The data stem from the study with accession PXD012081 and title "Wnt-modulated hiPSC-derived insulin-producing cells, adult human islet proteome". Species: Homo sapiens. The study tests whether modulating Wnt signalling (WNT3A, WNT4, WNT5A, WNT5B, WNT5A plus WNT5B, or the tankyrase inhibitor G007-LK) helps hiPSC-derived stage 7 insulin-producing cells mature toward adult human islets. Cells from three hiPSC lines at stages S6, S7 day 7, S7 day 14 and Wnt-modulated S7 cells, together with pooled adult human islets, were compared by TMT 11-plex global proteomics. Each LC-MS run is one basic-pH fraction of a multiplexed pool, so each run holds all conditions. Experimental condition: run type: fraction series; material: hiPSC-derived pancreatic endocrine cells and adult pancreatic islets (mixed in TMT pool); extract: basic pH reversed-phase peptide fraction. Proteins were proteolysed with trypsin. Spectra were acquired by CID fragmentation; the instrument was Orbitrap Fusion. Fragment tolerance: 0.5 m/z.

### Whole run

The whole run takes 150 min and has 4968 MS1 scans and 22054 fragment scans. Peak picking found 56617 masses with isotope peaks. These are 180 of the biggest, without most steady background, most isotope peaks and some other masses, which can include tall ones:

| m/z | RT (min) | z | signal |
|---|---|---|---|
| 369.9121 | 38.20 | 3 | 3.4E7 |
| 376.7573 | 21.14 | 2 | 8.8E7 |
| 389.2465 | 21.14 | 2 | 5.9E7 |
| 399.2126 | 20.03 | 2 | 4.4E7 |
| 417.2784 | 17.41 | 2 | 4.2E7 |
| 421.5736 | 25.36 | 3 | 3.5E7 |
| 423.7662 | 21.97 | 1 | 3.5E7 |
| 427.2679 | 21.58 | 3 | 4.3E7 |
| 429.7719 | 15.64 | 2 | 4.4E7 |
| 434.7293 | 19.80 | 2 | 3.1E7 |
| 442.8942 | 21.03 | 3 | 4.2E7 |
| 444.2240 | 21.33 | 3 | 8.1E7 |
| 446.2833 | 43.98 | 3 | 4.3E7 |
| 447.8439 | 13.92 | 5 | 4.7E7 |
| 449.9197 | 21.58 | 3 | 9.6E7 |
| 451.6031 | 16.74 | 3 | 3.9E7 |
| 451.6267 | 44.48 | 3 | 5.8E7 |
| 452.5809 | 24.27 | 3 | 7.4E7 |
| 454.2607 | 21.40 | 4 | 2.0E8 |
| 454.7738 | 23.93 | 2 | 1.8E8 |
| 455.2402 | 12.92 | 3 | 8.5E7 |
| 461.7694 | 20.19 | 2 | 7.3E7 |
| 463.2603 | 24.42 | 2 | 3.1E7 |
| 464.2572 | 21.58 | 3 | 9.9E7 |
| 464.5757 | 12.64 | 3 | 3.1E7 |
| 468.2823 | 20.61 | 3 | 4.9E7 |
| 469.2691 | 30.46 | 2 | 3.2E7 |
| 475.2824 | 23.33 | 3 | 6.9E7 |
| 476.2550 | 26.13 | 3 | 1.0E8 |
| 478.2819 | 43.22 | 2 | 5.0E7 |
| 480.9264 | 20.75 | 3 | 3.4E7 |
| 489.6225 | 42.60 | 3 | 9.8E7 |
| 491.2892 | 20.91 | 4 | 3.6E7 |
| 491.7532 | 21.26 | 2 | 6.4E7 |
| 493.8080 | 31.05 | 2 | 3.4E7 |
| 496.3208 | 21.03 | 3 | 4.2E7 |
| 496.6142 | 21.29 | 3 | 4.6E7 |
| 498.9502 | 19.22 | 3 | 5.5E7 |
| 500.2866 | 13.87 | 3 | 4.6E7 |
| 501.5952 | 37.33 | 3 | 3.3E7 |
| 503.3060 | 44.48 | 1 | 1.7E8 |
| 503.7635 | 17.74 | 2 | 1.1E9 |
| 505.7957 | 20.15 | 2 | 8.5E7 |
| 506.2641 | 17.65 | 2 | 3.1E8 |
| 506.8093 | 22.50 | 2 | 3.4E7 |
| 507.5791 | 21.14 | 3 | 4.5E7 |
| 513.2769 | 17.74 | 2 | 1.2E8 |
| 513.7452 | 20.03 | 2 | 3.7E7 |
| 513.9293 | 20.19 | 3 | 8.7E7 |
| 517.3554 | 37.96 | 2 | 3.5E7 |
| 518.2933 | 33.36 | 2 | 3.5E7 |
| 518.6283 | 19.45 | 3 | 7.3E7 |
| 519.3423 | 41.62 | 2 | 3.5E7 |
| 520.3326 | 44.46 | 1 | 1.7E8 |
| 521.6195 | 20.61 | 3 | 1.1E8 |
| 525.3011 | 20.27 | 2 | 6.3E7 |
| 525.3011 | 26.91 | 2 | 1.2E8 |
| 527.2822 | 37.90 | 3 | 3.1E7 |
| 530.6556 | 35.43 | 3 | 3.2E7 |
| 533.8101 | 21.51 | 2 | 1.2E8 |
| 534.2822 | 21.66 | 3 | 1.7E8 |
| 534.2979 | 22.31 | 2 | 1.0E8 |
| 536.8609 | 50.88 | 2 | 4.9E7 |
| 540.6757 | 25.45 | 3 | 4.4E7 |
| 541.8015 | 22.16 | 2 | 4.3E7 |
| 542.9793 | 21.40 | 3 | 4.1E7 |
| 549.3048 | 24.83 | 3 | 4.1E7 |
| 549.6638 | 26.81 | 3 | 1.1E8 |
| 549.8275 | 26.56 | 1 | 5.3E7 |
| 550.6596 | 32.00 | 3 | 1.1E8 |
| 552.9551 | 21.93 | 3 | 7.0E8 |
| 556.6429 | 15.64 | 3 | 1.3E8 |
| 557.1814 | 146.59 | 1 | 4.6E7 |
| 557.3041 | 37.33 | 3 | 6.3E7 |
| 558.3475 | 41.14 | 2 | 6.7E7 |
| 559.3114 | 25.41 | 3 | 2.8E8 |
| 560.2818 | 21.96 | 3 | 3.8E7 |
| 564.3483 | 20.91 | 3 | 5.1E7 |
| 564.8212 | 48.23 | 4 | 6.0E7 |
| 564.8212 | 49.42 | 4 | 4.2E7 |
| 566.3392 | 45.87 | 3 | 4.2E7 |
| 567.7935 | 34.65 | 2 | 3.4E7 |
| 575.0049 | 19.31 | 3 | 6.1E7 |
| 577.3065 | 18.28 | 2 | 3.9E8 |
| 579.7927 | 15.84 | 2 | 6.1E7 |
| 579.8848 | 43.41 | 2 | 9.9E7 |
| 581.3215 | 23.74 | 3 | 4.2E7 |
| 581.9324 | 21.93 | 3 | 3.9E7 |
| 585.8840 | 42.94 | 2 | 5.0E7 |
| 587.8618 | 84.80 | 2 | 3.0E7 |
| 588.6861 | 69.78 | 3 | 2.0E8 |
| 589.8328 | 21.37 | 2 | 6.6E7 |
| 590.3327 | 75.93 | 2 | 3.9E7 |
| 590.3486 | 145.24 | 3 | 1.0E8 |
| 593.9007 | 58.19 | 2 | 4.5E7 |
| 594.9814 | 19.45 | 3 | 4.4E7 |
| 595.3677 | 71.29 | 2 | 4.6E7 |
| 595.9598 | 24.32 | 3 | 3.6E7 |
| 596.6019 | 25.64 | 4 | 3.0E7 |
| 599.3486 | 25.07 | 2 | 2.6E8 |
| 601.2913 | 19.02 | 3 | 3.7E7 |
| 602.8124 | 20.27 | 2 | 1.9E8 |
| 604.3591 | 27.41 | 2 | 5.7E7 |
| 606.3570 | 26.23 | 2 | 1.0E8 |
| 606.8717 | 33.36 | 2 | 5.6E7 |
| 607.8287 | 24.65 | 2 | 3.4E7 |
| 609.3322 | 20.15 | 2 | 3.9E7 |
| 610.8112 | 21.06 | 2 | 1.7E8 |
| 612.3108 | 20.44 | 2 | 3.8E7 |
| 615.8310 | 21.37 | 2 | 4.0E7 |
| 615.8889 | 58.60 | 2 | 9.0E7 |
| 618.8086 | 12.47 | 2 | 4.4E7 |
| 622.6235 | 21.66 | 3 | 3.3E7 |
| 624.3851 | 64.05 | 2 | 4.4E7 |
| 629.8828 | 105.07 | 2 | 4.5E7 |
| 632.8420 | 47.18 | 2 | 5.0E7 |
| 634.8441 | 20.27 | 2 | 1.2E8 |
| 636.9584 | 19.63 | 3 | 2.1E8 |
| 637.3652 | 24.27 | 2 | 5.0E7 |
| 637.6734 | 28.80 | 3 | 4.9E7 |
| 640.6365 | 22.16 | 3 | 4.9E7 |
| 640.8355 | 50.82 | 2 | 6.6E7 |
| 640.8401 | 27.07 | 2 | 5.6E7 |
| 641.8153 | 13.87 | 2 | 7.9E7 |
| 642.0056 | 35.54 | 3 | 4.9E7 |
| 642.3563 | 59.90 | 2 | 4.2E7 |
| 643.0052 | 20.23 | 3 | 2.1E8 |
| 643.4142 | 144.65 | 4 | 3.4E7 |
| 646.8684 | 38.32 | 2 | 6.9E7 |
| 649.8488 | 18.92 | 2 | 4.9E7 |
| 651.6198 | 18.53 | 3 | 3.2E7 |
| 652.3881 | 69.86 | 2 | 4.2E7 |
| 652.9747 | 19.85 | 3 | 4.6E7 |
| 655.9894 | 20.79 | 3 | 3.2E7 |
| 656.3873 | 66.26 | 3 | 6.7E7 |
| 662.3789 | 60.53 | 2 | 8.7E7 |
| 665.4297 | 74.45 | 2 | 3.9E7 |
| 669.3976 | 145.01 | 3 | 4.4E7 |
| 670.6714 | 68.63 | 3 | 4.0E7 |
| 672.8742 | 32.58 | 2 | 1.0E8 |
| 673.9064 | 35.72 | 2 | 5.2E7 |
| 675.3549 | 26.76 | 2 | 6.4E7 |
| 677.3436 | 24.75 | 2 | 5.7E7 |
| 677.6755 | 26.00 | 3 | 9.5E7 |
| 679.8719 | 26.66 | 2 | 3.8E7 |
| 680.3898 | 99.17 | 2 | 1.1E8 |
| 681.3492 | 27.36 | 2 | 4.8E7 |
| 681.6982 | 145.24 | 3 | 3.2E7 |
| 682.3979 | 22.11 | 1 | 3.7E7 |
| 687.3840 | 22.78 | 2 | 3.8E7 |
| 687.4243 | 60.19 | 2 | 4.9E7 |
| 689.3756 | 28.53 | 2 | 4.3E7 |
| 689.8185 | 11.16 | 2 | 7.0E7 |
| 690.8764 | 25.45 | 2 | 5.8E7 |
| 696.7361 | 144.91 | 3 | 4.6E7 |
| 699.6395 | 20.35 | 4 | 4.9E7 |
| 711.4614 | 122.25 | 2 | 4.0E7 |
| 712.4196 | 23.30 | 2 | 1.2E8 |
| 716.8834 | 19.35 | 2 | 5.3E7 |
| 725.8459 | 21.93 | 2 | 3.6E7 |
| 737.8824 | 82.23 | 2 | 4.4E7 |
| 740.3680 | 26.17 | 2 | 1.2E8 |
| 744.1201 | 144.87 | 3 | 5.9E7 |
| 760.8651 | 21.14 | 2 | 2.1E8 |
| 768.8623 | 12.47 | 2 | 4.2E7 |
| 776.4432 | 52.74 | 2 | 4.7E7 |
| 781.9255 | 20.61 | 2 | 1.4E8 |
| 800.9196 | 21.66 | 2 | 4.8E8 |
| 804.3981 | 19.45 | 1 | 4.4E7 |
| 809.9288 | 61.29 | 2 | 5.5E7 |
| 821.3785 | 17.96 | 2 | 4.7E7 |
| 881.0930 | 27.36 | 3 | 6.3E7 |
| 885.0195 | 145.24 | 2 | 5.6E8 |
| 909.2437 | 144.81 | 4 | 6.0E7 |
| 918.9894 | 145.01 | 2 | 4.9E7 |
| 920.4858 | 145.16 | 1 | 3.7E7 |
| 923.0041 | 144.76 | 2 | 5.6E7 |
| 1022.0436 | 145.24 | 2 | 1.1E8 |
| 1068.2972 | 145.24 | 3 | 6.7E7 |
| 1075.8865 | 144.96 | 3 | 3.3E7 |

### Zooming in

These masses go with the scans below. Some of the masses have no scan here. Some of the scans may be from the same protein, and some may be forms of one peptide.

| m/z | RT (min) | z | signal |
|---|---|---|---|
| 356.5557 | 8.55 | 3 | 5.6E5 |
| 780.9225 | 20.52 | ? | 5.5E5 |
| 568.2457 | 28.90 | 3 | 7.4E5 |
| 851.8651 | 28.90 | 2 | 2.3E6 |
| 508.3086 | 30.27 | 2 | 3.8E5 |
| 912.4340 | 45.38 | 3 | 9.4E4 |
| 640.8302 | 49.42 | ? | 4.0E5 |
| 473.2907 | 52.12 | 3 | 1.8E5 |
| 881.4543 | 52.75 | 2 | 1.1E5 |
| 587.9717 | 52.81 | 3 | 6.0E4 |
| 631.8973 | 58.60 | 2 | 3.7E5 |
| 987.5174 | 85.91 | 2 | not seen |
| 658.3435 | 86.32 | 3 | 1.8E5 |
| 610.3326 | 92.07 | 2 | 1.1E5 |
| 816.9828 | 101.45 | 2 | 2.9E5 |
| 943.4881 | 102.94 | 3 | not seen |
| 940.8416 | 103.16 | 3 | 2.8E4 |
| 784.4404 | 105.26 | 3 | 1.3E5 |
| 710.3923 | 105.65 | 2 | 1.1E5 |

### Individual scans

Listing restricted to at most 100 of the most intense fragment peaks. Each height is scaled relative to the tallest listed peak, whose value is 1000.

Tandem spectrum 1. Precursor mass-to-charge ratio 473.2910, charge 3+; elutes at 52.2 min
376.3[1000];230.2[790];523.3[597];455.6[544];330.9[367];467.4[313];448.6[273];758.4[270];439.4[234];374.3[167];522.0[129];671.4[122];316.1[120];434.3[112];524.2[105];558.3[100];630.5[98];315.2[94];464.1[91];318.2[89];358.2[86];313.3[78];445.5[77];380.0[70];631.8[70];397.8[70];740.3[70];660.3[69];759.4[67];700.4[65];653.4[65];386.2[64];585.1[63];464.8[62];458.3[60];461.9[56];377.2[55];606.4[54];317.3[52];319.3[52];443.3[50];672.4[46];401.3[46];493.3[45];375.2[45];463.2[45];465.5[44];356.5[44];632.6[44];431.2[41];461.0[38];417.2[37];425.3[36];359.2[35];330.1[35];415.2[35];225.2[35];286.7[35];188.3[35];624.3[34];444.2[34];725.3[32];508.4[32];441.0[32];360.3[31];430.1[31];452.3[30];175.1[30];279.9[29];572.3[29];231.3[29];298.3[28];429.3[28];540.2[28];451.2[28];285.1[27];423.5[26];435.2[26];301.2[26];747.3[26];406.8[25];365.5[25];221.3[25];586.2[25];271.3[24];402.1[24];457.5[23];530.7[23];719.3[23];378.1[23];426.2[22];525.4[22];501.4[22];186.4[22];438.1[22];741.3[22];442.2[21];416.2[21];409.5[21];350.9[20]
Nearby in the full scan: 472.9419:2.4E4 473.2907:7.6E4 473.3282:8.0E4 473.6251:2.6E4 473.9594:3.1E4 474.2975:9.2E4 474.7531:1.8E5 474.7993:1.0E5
Candidate: (+229.16)-QLSISHFK(+229.16) (99%)
Protein: Dimethyladenosine transferase 1, mitochondrial (TFB1M, Q8WVM0)
Ions assigned:
y1 376.3
y2 523.3
y3 660.3
y3 2+ 330.9
y4 2+ 374.3
b1 358.2
b3 558.3
b4 671.4
b5 758.4
b6 2+ 448.6
b6-H2O 2+ 439.4
b7 2+ or y7-H2O 2+ 522.0
precursor-H2O 3+ 467.4
y1 M+1 377.2
y2 M+1 524.2
b4 M+1 672.4
b5 M+1 759.4

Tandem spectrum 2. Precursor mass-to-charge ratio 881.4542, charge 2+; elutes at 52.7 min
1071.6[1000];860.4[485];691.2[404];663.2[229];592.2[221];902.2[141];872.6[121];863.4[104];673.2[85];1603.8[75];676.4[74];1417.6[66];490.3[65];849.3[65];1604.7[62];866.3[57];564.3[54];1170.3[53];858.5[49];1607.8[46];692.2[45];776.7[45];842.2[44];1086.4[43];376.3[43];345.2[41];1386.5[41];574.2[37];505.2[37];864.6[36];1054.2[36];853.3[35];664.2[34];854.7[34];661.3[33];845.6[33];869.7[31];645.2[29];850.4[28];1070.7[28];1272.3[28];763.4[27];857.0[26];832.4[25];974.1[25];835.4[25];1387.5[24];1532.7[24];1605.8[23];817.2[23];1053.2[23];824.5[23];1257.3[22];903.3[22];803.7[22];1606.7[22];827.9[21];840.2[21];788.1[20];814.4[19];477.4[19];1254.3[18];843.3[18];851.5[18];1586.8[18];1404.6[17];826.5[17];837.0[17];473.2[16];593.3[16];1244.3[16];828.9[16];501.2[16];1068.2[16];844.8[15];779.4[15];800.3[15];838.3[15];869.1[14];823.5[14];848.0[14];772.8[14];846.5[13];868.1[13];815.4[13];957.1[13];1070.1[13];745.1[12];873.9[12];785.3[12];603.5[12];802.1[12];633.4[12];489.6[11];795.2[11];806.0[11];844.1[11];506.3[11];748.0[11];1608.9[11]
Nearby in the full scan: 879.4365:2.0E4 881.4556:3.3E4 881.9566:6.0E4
Candidate: (+229.16)-DC(+57.02)SVPNPSWNK(+229.16) (99%)
Protein: Acyl-coenzyme A thioesterase THEM4 (THEM4, Q5T1C6)
Ions assigned:
y1 376.3
y2 490.3
y3 676.4
y4 763.4
y5 860.4
y7 1071.6
y10 1417.6
b1 345.2
b2 505.2
b3 592.2
b4 691.2
b6 902.2
b8 1086.4
b9 1272.3
b10 1386.5
b3-H2O 574.2
b4-H2O 673.2
a3 564.3
a4 663.2
precursor-H2O 2+ 872.6
b2 M+1 506.3
b3 M+1 593.3
b4 M+1 692.2
b6 M+1 903.3
b10 M+1 1387.5

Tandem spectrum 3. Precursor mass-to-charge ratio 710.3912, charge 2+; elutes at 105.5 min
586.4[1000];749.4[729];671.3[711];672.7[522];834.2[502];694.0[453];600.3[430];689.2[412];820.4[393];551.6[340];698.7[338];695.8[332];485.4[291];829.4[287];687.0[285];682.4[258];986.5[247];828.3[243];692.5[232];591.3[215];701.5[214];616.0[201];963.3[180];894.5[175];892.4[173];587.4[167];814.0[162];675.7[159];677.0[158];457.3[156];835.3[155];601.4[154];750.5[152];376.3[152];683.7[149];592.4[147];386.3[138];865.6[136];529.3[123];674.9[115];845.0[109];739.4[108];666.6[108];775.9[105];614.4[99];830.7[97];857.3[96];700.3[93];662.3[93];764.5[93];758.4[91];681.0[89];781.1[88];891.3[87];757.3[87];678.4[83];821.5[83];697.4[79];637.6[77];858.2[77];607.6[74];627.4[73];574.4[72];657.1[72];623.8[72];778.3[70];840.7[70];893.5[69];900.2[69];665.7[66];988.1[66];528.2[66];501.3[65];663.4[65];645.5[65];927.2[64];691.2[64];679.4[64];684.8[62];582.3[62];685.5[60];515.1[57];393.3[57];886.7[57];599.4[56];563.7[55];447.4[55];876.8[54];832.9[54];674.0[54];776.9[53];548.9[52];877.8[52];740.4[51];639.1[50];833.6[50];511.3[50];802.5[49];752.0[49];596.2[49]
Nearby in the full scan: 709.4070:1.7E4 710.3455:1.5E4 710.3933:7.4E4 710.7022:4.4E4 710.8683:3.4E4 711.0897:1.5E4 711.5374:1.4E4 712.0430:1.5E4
Candidate: (+42.01)-M(+15.99)EPLAAYPLK(+229.16) (99%)
Protein: Probable glutathione peroxidase 8 (GPX8, Q8TED1)
Ions assigned:
y1 376.3
y3 586.4
y4 749.4
y5 820.4
y8 2+ 551.6
y9 2+ 616.0
b4 529.3
b5 600.3
b6 671.3
b7 834.2
y5-H2O 802.5
b5-H2O 582.3
precursor-H2O 2+ 701.5
y3 M+1 587.4
b5 M+1 601.4
y4 M+1 750.5
y5 M+1 821.5
b7 M+1 835.3

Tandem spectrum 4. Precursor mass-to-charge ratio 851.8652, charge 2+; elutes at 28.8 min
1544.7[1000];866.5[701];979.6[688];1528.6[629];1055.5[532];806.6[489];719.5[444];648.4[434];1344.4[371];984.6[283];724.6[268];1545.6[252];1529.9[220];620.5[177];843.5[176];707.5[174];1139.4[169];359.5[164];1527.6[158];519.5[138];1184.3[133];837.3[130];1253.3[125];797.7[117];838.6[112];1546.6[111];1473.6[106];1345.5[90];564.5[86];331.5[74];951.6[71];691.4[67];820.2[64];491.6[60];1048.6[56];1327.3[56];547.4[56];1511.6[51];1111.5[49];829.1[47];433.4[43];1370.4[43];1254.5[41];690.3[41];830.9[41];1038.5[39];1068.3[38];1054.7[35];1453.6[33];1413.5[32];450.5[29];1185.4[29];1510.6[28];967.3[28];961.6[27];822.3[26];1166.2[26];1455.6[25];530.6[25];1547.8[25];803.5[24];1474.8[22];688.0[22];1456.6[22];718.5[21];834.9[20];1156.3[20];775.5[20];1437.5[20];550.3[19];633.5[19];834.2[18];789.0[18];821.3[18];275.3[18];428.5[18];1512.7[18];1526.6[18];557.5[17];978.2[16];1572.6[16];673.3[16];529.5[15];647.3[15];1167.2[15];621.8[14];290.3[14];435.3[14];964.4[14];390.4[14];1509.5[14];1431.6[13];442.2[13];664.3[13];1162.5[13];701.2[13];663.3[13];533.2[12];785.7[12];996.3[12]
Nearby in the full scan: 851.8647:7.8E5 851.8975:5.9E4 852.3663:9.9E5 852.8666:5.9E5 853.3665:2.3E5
Candidate: (+229.16)-EC(+57.02)EAFIC(+57.02)NC(+57.02)DR (99%)
Protein: Phospholipase A2 (PLA2G1B, P04054)
Ions assigned:
y3 450.5
y4 564.5
y5 724.6
y6 837.3
y7 984.6
y8 1055.5
y9 1184.3
y10 1344.4
b1 359.5
b3 648.4
b4 719.5
b5 866.5
b6 979.6
b7 1139.4
b9 1413.5
b10 1528.6
y4-NH3 547.4
y5-NH3 707.5
y8-NH3 1038.5
b6-H2O 961.6
b10-H2O 1510.6
b10-NH3 1511.6
a1 331.5
a3 620.5
a4 691.4
a6 951.6
a7 1111.5
b2 or y8-H2O 2+ 519.5
y9 M+1 1185.4
y10 M+1 1345.5
b10-NH3 M+1 1512.7

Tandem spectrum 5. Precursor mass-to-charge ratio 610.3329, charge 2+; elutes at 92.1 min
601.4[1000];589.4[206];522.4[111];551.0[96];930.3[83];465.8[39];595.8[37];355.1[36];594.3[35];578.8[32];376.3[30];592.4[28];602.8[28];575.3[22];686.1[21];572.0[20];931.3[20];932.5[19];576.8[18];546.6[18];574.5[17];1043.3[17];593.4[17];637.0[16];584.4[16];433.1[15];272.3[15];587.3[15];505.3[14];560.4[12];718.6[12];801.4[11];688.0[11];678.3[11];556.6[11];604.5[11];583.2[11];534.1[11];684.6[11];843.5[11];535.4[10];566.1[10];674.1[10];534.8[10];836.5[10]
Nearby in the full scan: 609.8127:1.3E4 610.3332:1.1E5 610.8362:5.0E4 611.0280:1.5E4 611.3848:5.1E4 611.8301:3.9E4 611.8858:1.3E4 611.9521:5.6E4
Candidate: not identified

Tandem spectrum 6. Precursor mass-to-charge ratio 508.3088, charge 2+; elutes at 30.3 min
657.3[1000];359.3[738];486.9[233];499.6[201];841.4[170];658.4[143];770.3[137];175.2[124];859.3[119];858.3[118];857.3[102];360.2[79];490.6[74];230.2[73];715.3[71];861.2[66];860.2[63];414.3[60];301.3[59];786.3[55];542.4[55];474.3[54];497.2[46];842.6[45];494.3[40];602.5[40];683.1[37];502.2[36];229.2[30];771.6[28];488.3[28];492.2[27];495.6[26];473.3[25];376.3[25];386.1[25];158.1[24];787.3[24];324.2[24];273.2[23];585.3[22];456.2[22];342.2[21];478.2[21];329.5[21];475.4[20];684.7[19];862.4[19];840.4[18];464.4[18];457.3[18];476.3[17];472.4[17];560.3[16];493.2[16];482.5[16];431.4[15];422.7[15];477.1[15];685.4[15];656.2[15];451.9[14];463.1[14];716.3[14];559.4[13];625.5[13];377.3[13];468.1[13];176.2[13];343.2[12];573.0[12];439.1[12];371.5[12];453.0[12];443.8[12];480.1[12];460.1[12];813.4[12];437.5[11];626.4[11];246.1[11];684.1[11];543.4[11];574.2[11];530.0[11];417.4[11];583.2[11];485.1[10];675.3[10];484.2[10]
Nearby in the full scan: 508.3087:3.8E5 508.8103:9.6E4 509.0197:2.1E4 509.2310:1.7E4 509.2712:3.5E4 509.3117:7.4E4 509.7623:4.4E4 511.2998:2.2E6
Candidate: (+229.16)-ALQDLAR (99%)
Protein: Uncharacterized protein KIAA2013 (KIAA2013, Q8IYS2)
Ions assigned:
y1 175.2
y3 359.3
y4 474.3
y5 602.5
y6 715.3
b1 301.3
b2 414.3
b3 542.4
b4 657.3
b5 770.3
b6 841.4
y1-NH3 158.1
y3-NH3 342.2
y5-NH3 585.3
a1 273.2
precursor-H2O 2+ 499.6
y3 M+1 360.2
y4 M+1 475.4
b3 M+1 543.4
b4 M+1 658.4
y6 M+1 716.3

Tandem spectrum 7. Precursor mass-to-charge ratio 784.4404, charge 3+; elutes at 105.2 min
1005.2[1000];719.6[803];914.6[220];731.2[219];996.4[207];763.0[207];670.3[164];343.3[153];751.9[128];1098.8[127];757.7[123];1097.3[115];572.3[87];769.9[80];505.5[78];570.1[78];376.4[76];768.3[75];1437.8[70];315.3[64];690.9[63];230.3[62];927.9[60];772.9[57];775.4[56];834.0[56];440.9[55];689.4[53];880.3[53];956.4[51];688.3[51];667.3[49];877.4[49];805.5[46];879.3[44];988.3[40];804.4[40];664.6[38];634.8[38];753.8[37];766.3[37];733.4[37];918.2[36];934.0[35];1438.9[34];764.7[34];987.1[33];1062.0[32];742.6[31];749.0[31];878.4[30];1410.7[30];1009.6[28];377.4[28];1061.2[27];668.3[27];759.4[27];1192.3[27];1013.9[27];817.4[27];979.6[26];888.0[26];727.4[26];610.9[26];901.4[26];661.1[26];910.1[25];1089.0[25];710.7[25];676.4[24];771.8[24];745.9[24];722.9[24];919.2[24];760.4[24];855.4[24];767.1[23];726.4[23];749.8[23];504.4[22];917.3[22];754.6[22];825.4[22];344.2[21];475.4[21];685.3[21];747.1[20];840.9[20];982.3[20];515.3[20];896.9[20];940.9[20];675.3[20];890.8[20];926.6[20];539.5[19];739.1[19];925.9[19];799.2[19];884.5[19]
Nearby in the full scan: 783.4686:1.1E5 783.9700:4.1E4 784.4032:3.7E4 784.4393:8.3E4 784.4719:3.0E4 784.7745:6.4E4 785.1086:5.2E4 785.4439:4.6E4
Candidate: (+229.16)-IPGTSNN(+0.98)GLEEEFK(+229.16)K(+229.16) (99%)
Protein: Receptor-type tyrosine-protein phosphatase alpha (PTPRA, P18433)
Ions assigned:
y1 376.4
y4 1009.6
y8 1437.8
y8 2+ 719.6
y10 2+ 834.0
y14 2+ 1005.2
b1 343.3
b5 685.3
b7 914.6
y14-H2O 2+ 996.4
a1 315.3
y1 M+1 377.4
y8 M+1 1438.9

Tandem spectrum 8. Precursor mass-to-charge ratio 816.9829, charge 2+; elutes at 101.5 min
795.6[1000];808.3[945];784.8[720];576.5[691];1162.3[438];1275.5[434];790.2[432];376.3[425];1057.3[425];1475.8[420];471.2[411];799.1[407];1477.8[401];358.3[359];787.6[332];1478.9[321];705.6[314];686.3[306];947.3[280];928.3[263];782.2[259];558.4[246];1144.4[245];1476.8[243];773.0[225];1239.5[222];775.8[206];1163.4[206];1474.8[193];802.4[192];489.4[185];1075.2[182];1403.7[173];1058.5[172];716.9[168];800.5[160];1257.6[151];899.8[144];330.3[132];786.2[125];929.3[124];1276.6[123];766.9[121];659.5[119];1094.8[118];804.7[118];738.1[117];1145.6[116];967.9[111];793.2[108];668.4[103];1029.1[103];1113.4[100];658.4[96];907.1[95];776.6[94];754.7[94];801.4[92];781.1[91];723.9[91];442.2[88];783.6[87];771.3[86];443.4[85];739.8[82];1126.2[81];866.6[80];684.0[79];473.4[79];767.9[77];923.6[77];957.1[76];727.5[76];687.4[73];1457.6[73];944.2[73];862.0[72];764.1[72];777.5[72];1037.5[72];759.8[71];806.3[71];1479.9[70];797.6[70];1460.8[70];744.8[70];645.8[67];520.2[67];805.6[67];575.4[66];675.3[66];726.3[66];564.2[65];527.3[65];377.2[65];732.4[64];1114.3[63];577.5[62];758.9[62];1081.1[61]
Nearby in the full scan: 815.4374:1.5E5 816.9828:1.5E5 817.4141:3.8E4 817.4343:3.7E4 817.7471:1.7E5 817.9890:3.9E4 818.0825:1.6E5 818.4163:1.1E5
Candidate: (+229.16)-QLSQELESLK(+229.16) (99%)
Protein: Filamin A-interacting protein 1-like (FILIP1L, Q4L180)
Ions assigned:
y1 376.3
y2 489.4
y3 576.5
y4 705.6
y6 947.3
y8 1162.3
y9 1275.5
b1 358.3
b2 471.2
b3 558.4
b4 686.3
b6 928.3
b7 1057.3
b8 1144.4
b9 1257.6
y5-H2O 800.5
y8-NH3 1145.6
b4-H2O 668.4
b9-H2O 1239.5
a1 330.3
a4 658.4
precursor-H2O 2+ 808.3
y1 M+1 377.2
y3 M+1 577.5
y5-H2O M+1 801.4
b6 M+1 929.3
y8 M+1 1163.4
y9 M+1 1276.6

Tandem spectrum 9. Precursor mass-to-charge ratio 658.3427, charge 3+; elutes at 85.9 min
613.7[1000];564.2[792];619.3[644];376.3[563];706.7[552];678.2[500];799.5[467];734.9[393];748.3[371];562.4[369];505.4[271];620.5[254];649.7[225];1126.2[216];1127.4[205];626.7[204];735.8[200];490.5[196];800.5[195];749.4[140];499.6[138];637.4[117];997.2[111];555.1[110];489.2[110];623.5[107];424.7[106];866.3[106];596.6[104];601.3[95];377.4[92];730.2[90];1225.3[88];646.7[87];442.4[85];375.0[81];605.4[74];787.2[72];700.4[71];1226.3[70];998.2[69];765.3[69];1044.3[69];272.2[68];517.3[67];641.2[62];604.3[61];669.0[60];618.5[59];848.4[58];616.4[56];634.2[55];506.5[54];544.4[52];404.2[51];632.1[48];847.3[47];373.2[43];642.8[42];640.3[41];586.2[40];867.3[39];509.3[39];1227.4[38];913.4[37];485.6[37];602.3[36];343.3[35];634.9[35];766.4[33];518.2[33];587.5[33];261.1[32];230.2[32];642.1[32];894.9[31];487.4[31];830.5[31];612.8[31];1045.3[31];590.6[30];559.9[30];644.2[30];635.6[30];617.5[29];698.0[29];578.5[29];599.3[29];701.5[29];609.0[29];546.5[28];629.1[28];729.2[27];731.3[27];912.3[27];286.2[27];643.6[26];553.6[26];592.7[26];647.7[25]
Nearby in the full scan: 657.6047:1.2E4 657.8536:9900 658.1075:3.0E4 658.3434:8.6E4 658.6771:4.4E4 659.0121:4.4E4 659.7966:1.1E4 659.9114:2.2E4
Candidate: (+229.16)-IVYC(+57.02)TMEVEGGEK(+229.16) (99%)
Protein: Calcium-dependent secretion activator 1 (CADPS, Q9ULU8)
Ions assigned:
y1 376.3
y2 505.4
y3 562.4
y4 619.3
y5 748.3
y5 2+ 375.0
y6 2+ 424.7
y7 2+ 489.2
b1 343.3
b2 442.4
b3 605.4
b4 765.3
b5 866.3
b6 2+ 499.6
b7 2+ 564.2
b8 2+ 613.7
b9 2+ 678.2
b10 2+ 706.7
b11 2+ 734.9
b12 2+ 799.5
y4-H2O 601.3
y5-H2O 730.2
b6-H2O 2+ 490.5
y1 M+1 377.4
y2 M+1 506.5
y4 M+1 620.5
y5 M+1 749.4
b5 M+1 867.3

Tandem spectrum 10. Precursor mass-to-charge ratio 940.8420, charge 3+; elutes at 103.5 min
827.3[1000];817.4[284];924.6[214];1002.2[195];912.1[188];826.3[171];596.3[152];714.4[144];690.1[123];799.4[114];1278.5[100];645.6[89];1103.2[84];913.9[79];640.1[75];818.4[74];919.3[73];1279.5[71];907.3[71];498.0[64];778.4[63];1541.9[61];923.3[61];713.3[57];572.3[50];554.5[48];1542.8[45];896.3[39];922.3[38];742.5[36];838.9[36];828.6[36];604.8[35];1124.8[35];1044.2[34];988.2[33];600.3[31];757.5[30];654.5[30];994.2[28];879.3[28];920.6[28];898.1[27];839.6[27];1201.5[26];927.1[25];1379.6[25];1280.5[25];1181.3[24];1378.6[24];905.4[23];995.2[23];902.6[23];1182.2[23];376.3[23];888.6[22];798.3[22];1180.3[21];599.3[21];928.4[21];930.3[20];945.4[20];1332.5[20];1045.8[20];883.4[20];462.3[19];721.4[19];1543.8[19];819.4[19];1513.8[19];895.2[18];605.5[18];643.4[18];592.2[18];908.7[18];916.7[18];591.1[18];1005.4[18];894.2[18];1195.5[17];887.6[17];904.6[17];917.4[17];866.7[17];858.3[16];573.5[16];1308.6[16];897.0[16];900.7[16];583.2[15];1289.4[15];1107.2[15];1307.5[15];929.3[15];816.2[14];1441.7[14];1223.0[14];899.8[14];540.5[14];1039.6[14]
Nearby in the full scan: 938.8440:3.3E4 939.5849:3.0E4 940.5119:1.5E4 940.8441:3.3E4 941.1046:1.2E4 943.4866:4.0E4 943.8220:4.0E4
Candidate: (+229.16)-NLDAVHDITVAYPHNIPQSEK(+229.16) at M+1 (99%)
Protein: Lysocardiolipin acyltransferase 1 (LCLAT1, Q6UWP7)
Ions assigned:
y1 376.3
y5 817.4
y9 1278.5
y18 2+ 1124.8
y20 3+ 826.3
b3 572.3
b5 742.5
b10 2+ 654.5
b11 1378.6
b11 2+ 690.1
b12 1541.9
b14 2+ 888.6
b15 2+ 945.4
b16 2+ 1002.2
y5-H2O 799.4
b10-H2O 2+ 645.6
a5 714.4
y5 M+1 818.4
y9 M+1 1279.5
b11 M+1 1379.6
b12 M+1 1542.8

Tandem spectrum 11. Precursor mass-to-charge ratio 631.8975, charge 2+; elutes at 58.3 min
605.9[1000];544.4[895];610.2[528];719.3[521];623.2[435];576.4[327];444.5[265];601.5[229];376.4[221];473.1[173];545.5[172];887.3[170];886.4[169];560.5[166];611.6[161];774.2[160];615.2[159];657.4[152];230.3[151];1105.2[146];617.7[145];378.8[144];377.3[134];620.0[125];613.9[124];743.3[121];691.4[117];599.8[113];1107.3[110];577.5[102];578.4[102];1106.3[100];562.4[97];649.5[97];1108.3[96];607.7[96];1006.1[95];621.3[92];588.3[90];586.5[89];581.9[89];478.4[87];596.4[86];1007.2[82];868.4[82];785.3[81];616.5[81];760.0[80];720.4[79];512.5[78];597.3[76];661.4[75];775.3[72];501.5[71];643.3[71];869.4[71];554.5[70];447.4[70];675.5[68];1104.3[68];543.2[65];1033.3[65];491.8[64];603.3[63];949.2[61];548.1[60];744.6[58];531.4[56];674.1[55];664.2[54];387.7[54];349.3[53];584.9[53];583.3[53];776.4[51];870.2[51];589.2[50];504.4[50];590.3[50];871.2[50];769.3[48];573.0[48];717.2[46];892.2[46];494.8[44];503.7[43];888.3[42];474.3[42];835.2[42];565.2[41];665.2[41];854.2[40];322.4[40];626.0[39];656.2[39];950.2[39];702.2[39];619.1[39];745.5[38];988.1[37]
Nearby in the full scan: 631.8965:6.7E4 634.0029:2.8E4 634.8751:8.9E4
Candidate: (+229.16)-FTQIPAK(+229.16) (99%)
Protein: Calmodulin-regulated spectrin-associated protein 3 (CAMSAP3, Q9P1Y5)
Ions assigned:
y1 376.4
y2 447.4
y3 544.4
y4 657.4
y5 785.3
y6 886.4
b2 478.4
b3 605.9
b4 719.3
b6 887.3
y6-H2O 868.4
b3-H2O 588.3
a1 349.3
precursor-H2O 2+ 623.2
y3 M+1 545.5
b4 M+1 720.4
b6 M+1 888.3

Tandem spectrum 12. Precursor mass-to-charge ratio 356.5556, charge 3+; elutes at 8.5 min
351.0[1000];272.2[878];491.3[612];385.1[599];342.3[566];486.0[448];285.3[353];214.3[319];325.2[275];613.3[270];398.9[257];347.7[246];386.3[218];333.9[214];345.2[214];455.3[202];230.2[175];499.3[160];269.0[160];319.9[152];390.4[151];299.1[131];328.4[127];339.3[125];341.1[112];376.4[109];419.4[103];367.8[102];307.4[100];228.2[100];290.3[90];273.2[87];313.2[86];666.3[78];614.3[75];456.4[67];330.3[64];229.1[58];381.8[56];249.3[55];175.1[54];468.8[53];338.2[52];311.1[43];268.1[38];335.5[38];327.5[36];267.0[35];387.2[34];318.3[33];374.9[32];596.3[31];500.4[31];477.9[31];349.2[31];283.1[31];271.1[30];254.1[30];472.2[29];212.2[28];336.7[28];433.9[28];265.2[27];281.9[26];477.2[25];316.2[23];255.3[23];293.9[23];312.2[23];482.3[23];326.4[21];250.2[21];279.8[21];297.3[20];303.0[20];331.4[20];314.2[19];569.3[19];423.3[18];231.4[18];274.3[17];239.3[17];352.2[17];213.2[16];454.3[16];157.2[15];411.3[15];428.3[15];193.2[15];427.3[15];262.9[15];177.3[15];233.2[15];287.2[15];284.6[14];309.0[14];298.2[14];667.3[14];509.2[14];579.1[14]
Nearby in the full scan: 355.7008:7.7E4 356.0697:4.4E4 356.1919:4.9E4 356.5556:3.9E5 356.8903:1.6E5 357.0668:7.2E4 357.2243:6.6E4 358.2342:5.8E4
Candidate: (+229.16)-IRPPAER (50%) / (+229.16)-RLPAPER (10%)
Another sequence also explains some of the peaks.
Ions assigned (best match):
y1 175.1
y4 472.2
y5 2+ 285.3
b2 499.3
b4 2+ 347.7
precursor-H2O 3+ 351.0
b2 M+1 500.4

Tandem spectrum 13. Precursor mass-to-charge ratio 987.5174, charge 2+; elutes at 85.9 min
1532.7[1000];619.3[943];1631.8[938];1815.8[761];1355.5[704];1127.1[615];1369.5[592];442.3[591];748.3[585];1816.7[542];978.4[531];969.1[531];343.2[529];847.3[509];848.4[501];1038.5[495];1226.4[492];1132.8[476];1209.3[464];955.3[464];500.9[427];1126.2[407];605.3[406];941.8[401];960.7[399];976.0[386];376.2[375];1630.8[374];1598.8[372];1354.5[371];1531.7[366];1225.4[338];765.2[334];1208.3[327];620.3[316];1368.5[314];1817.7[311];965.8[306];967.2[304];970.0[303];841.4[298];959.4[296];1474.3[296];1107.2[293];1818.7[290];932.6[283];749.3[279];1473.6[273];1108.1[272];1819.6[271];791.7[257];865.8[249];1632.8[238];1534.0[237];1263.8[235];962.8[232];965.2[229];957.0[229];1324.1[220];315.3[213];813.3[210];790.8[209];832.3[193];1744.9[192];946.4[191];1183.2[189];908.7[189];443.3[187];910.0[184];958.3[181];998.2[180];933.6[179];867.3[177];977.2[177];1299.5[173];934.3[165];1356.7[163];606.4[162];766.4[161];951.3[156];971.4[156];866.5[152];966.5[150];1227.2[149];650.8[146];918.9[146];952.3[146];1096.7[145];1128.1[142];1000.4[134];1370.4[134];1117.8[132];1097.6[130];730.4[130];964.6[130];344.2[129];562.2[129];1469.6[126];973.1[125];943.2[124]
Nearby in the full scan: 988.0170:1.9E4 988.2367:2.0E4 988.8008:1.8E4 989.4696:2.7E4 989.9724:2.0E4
Candidate: (+229.16)-IVYC(+57.02)TMEVEGGEK(+229.16) at M+1 (90%)
Protein: Calcium-dependent secretion activator 1 (CADPS, Q9ULU8)
Ions assigned:
y1 376.2
y3 562.2
y4 619.3
y5 748.3
y6 847.3
y10 1368.5
y11 1531.7
y12 1630.8
b1 343.2
b2 442.3
b3 605.3
b4 765.2
b5 866.5
b9 1354.5
y5-H2O 730.4
y7-NH3 959.4
a1 315.3
b2 M+1 443.3
b3 M+1 606.4
y4 M+1 620.3
y5 M+1 749.3

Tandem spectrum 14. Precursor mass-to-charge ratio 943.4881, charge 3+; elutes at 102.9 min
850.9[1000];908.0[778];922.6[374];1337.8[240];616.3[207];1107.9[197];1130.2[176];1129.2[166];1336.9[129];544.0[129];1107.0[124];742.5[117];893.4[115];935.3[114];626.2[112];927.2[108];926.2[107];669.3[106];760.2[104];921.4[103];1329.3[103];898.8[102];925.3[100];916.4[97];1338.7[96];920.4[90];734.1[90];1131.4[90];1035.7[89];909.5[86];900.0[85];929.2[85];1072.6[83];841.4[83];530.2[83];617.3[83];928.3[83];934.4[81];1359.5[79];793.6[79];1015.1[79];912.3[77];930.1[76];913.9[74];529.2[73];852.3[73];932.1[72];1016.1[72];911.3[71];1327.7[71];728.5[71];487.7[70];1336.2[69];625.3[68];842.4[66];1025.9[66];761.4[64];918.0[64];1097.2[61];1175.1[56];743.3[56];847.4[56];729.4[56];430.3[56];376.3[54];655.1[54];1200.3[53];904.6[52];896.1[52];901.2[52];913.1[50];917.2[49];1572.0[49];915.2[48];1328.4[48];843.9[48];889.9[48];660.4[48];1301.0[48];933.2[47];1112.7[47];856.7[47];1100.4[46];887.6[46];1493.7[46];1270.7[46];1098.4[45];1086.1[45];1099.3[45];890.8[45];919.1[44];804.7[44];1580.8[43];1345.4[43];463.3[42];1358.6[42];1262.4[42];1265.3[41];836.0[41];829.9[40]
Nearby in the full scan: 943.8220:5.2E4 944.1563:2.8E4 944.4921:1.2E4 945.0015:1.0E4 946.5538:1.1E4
Candidate: (+229.16)-AEADK(+229.16)IYSFTDNAPSPSIGGSSR (99%)
Protein: Zinc finger protein 609 (ZNF609, O15014)
Ions assigned:
y5 463.3
y8 760.2
y9 847.4
y14 1345.4
y19 2+ 1107.0
b2 430.3
b4 616.3
b6 2+ 544.0
b8 2+ 669.3
b9 2+ 742.5
b11 2+ 850.9
b12 2+ 908.0
b11-H2O 2+ 841.4
b13-NH3 2+ or b13-H2O 2+ 934.4
b4 M+1 617.3
y8 M+1 761.4

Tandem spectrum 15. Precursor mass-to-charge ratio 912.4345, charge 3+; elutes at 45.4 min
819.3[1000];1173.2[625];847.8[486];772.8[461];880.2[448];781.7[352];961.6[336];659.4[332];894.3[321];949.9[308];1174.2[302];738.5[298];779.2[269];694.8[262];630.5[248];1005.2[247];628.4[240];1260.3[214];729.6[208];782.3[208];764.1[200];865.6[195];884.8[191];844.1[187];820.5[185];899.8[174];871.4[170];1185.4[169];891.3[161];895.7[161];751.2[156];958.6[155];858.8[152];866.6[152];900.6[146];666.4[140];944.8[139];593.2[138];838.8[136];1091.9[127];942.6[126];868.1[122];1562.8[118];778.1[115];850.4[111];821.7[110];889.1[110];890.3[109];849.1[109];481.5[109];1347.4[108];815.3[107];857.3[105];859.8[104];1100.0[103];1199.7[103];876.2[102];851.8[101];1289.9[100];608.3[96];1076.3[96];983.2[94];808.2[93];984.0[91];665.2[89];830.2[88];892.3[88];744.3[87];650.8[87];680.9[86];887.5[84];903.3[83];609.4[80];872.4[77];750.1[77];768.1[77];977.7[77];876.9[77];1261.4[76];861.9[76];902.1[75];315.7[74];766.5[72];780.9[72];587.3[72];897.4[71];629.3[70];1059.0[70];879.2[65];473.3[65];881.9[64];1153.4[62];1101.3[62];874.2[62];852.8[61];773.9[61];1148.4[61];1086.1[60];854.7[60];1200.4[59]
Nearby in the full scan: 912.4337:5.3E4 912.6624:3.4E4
Candidate: (+229.16)-ERDWENGSNASSPASVPEYTGPR (99%)
Protein: Calmodulin-regulated spectrin-associated protein 3 (CAMSAP3, Q9P1Y5)
Ions assigned:
y7 819.3
y9 1005.2
y10 1076.3
y11 1173.2
y11 2+ 587.3
y12 1260.3
y12 2+ 630.5
y13 1347.4
y15 2+ 766.5
y17 2+ 838.8
y18 2+ 895.7
b3 2+ 315.7
b9 2+ 659.4
b10 2+ 694.8
b11 2+ 738.5
b12 2+ 781.7
b14 2+ 865.6
b16 2+ 958.6
b19 2+ 1153.4
b12-H2O 2+ 772.8
b16-H2O 2+ 949.9
y11 M+1 1174.2
y12 M+1 1261.4

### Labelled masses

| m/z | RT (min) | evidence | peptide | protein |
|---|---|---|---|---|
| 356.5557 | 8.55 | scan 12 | (+229.16)-IRPPAER (only a guess) | - |
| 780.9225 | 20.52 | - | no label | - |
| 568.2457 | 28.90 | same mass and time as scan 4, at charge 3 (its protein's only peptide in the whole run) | (+229.16)-EC(+57.02)EAFIC(+57.02)NC(+57.02)DR | PLA2G1B (rests on one peptide) |
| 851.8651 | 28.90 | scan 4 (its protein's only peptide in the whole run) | (+229.16)-EC(+57.02)EAFIC(+57.02)NC(+57.02)DR | PLA2G1B (rests on one peptide) |
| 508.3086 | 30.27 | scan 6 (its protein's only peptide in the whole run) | (+229.16)-ALQDLAR | KIAA2013 (rests on one peptide) |
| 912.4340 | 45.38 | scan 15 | (+229.16)-ERDWENGSNASSPASVPEYTGPR | CAMSAP3 |
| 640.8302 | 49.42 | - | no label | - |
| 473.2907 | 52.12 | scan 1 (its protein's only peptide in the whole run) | (+229.16)-QLSISHFK(+229.16) | TFB1M (rests on one peptide) |
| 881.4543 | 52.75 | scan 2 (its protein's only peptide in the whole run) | (+229.16)-DC(+57.02)SVPNPSWNK(+229.16) | THEM4 (rests on one peptide) |
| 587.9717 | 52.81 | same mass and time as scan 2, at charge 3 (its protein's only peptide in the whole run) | (+229.16)-DC(+57.02)SVPNPSWNK(+229.16) | THEM4 (rests on one peptide) |
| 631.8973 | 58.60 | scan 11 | (+229.16)-FTQIPAK(+229.16) | CAMSAP3 |
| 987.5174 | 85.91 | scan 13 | (+229.16)-IVYC(+57.02)TMEVEGGEK(+229.16) at M+1 | CADPS |
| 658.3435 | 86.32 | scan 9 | (+229.16)-IVYC(+57.02)TMEVEGGEK(+229.16) | CADPS |
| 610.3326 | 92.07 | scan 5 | no label | - |
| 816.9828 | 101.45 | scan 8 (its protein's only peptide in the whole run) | (+229.16)-QLSQELESLK(+229.16) | FILIP1L (rests on one peptide) |
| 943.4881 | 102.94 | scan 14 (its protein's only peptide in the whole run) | (+229.16)-AEADK(+229.16)IYSFTDNAPSPSIGGSSR | ZNF609 (rests on one peptide) |
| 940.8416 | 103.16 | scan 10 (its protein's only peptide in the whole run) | (+229.16)-NLDAVHDITVAYPHNIPQSEK(+229.16) at M+1 | LCLAT1 (rests on one peptide) |
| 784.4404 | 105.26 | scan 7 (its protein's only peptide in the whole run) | (+229.16)-IPGTSNN(+0.98)GLEEEFK(+229.16)K(+229.16) | PTPRA (rests on one peptide) |
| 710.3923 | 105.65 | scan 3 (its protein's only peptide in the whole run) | (+42.01)-M(+15.99)EPLAAYPLK(+229.16) | GPX8 (rests on one peptide) |

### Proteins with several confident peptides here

- Scans 11 and 15: 2 peptides of Calmodulin-regulated spectrin-associated protein 3 (CAMSAP3, Q9P1Y5). These scans cover residues 1089-1111 and 1211-1217 of its 1249 residues.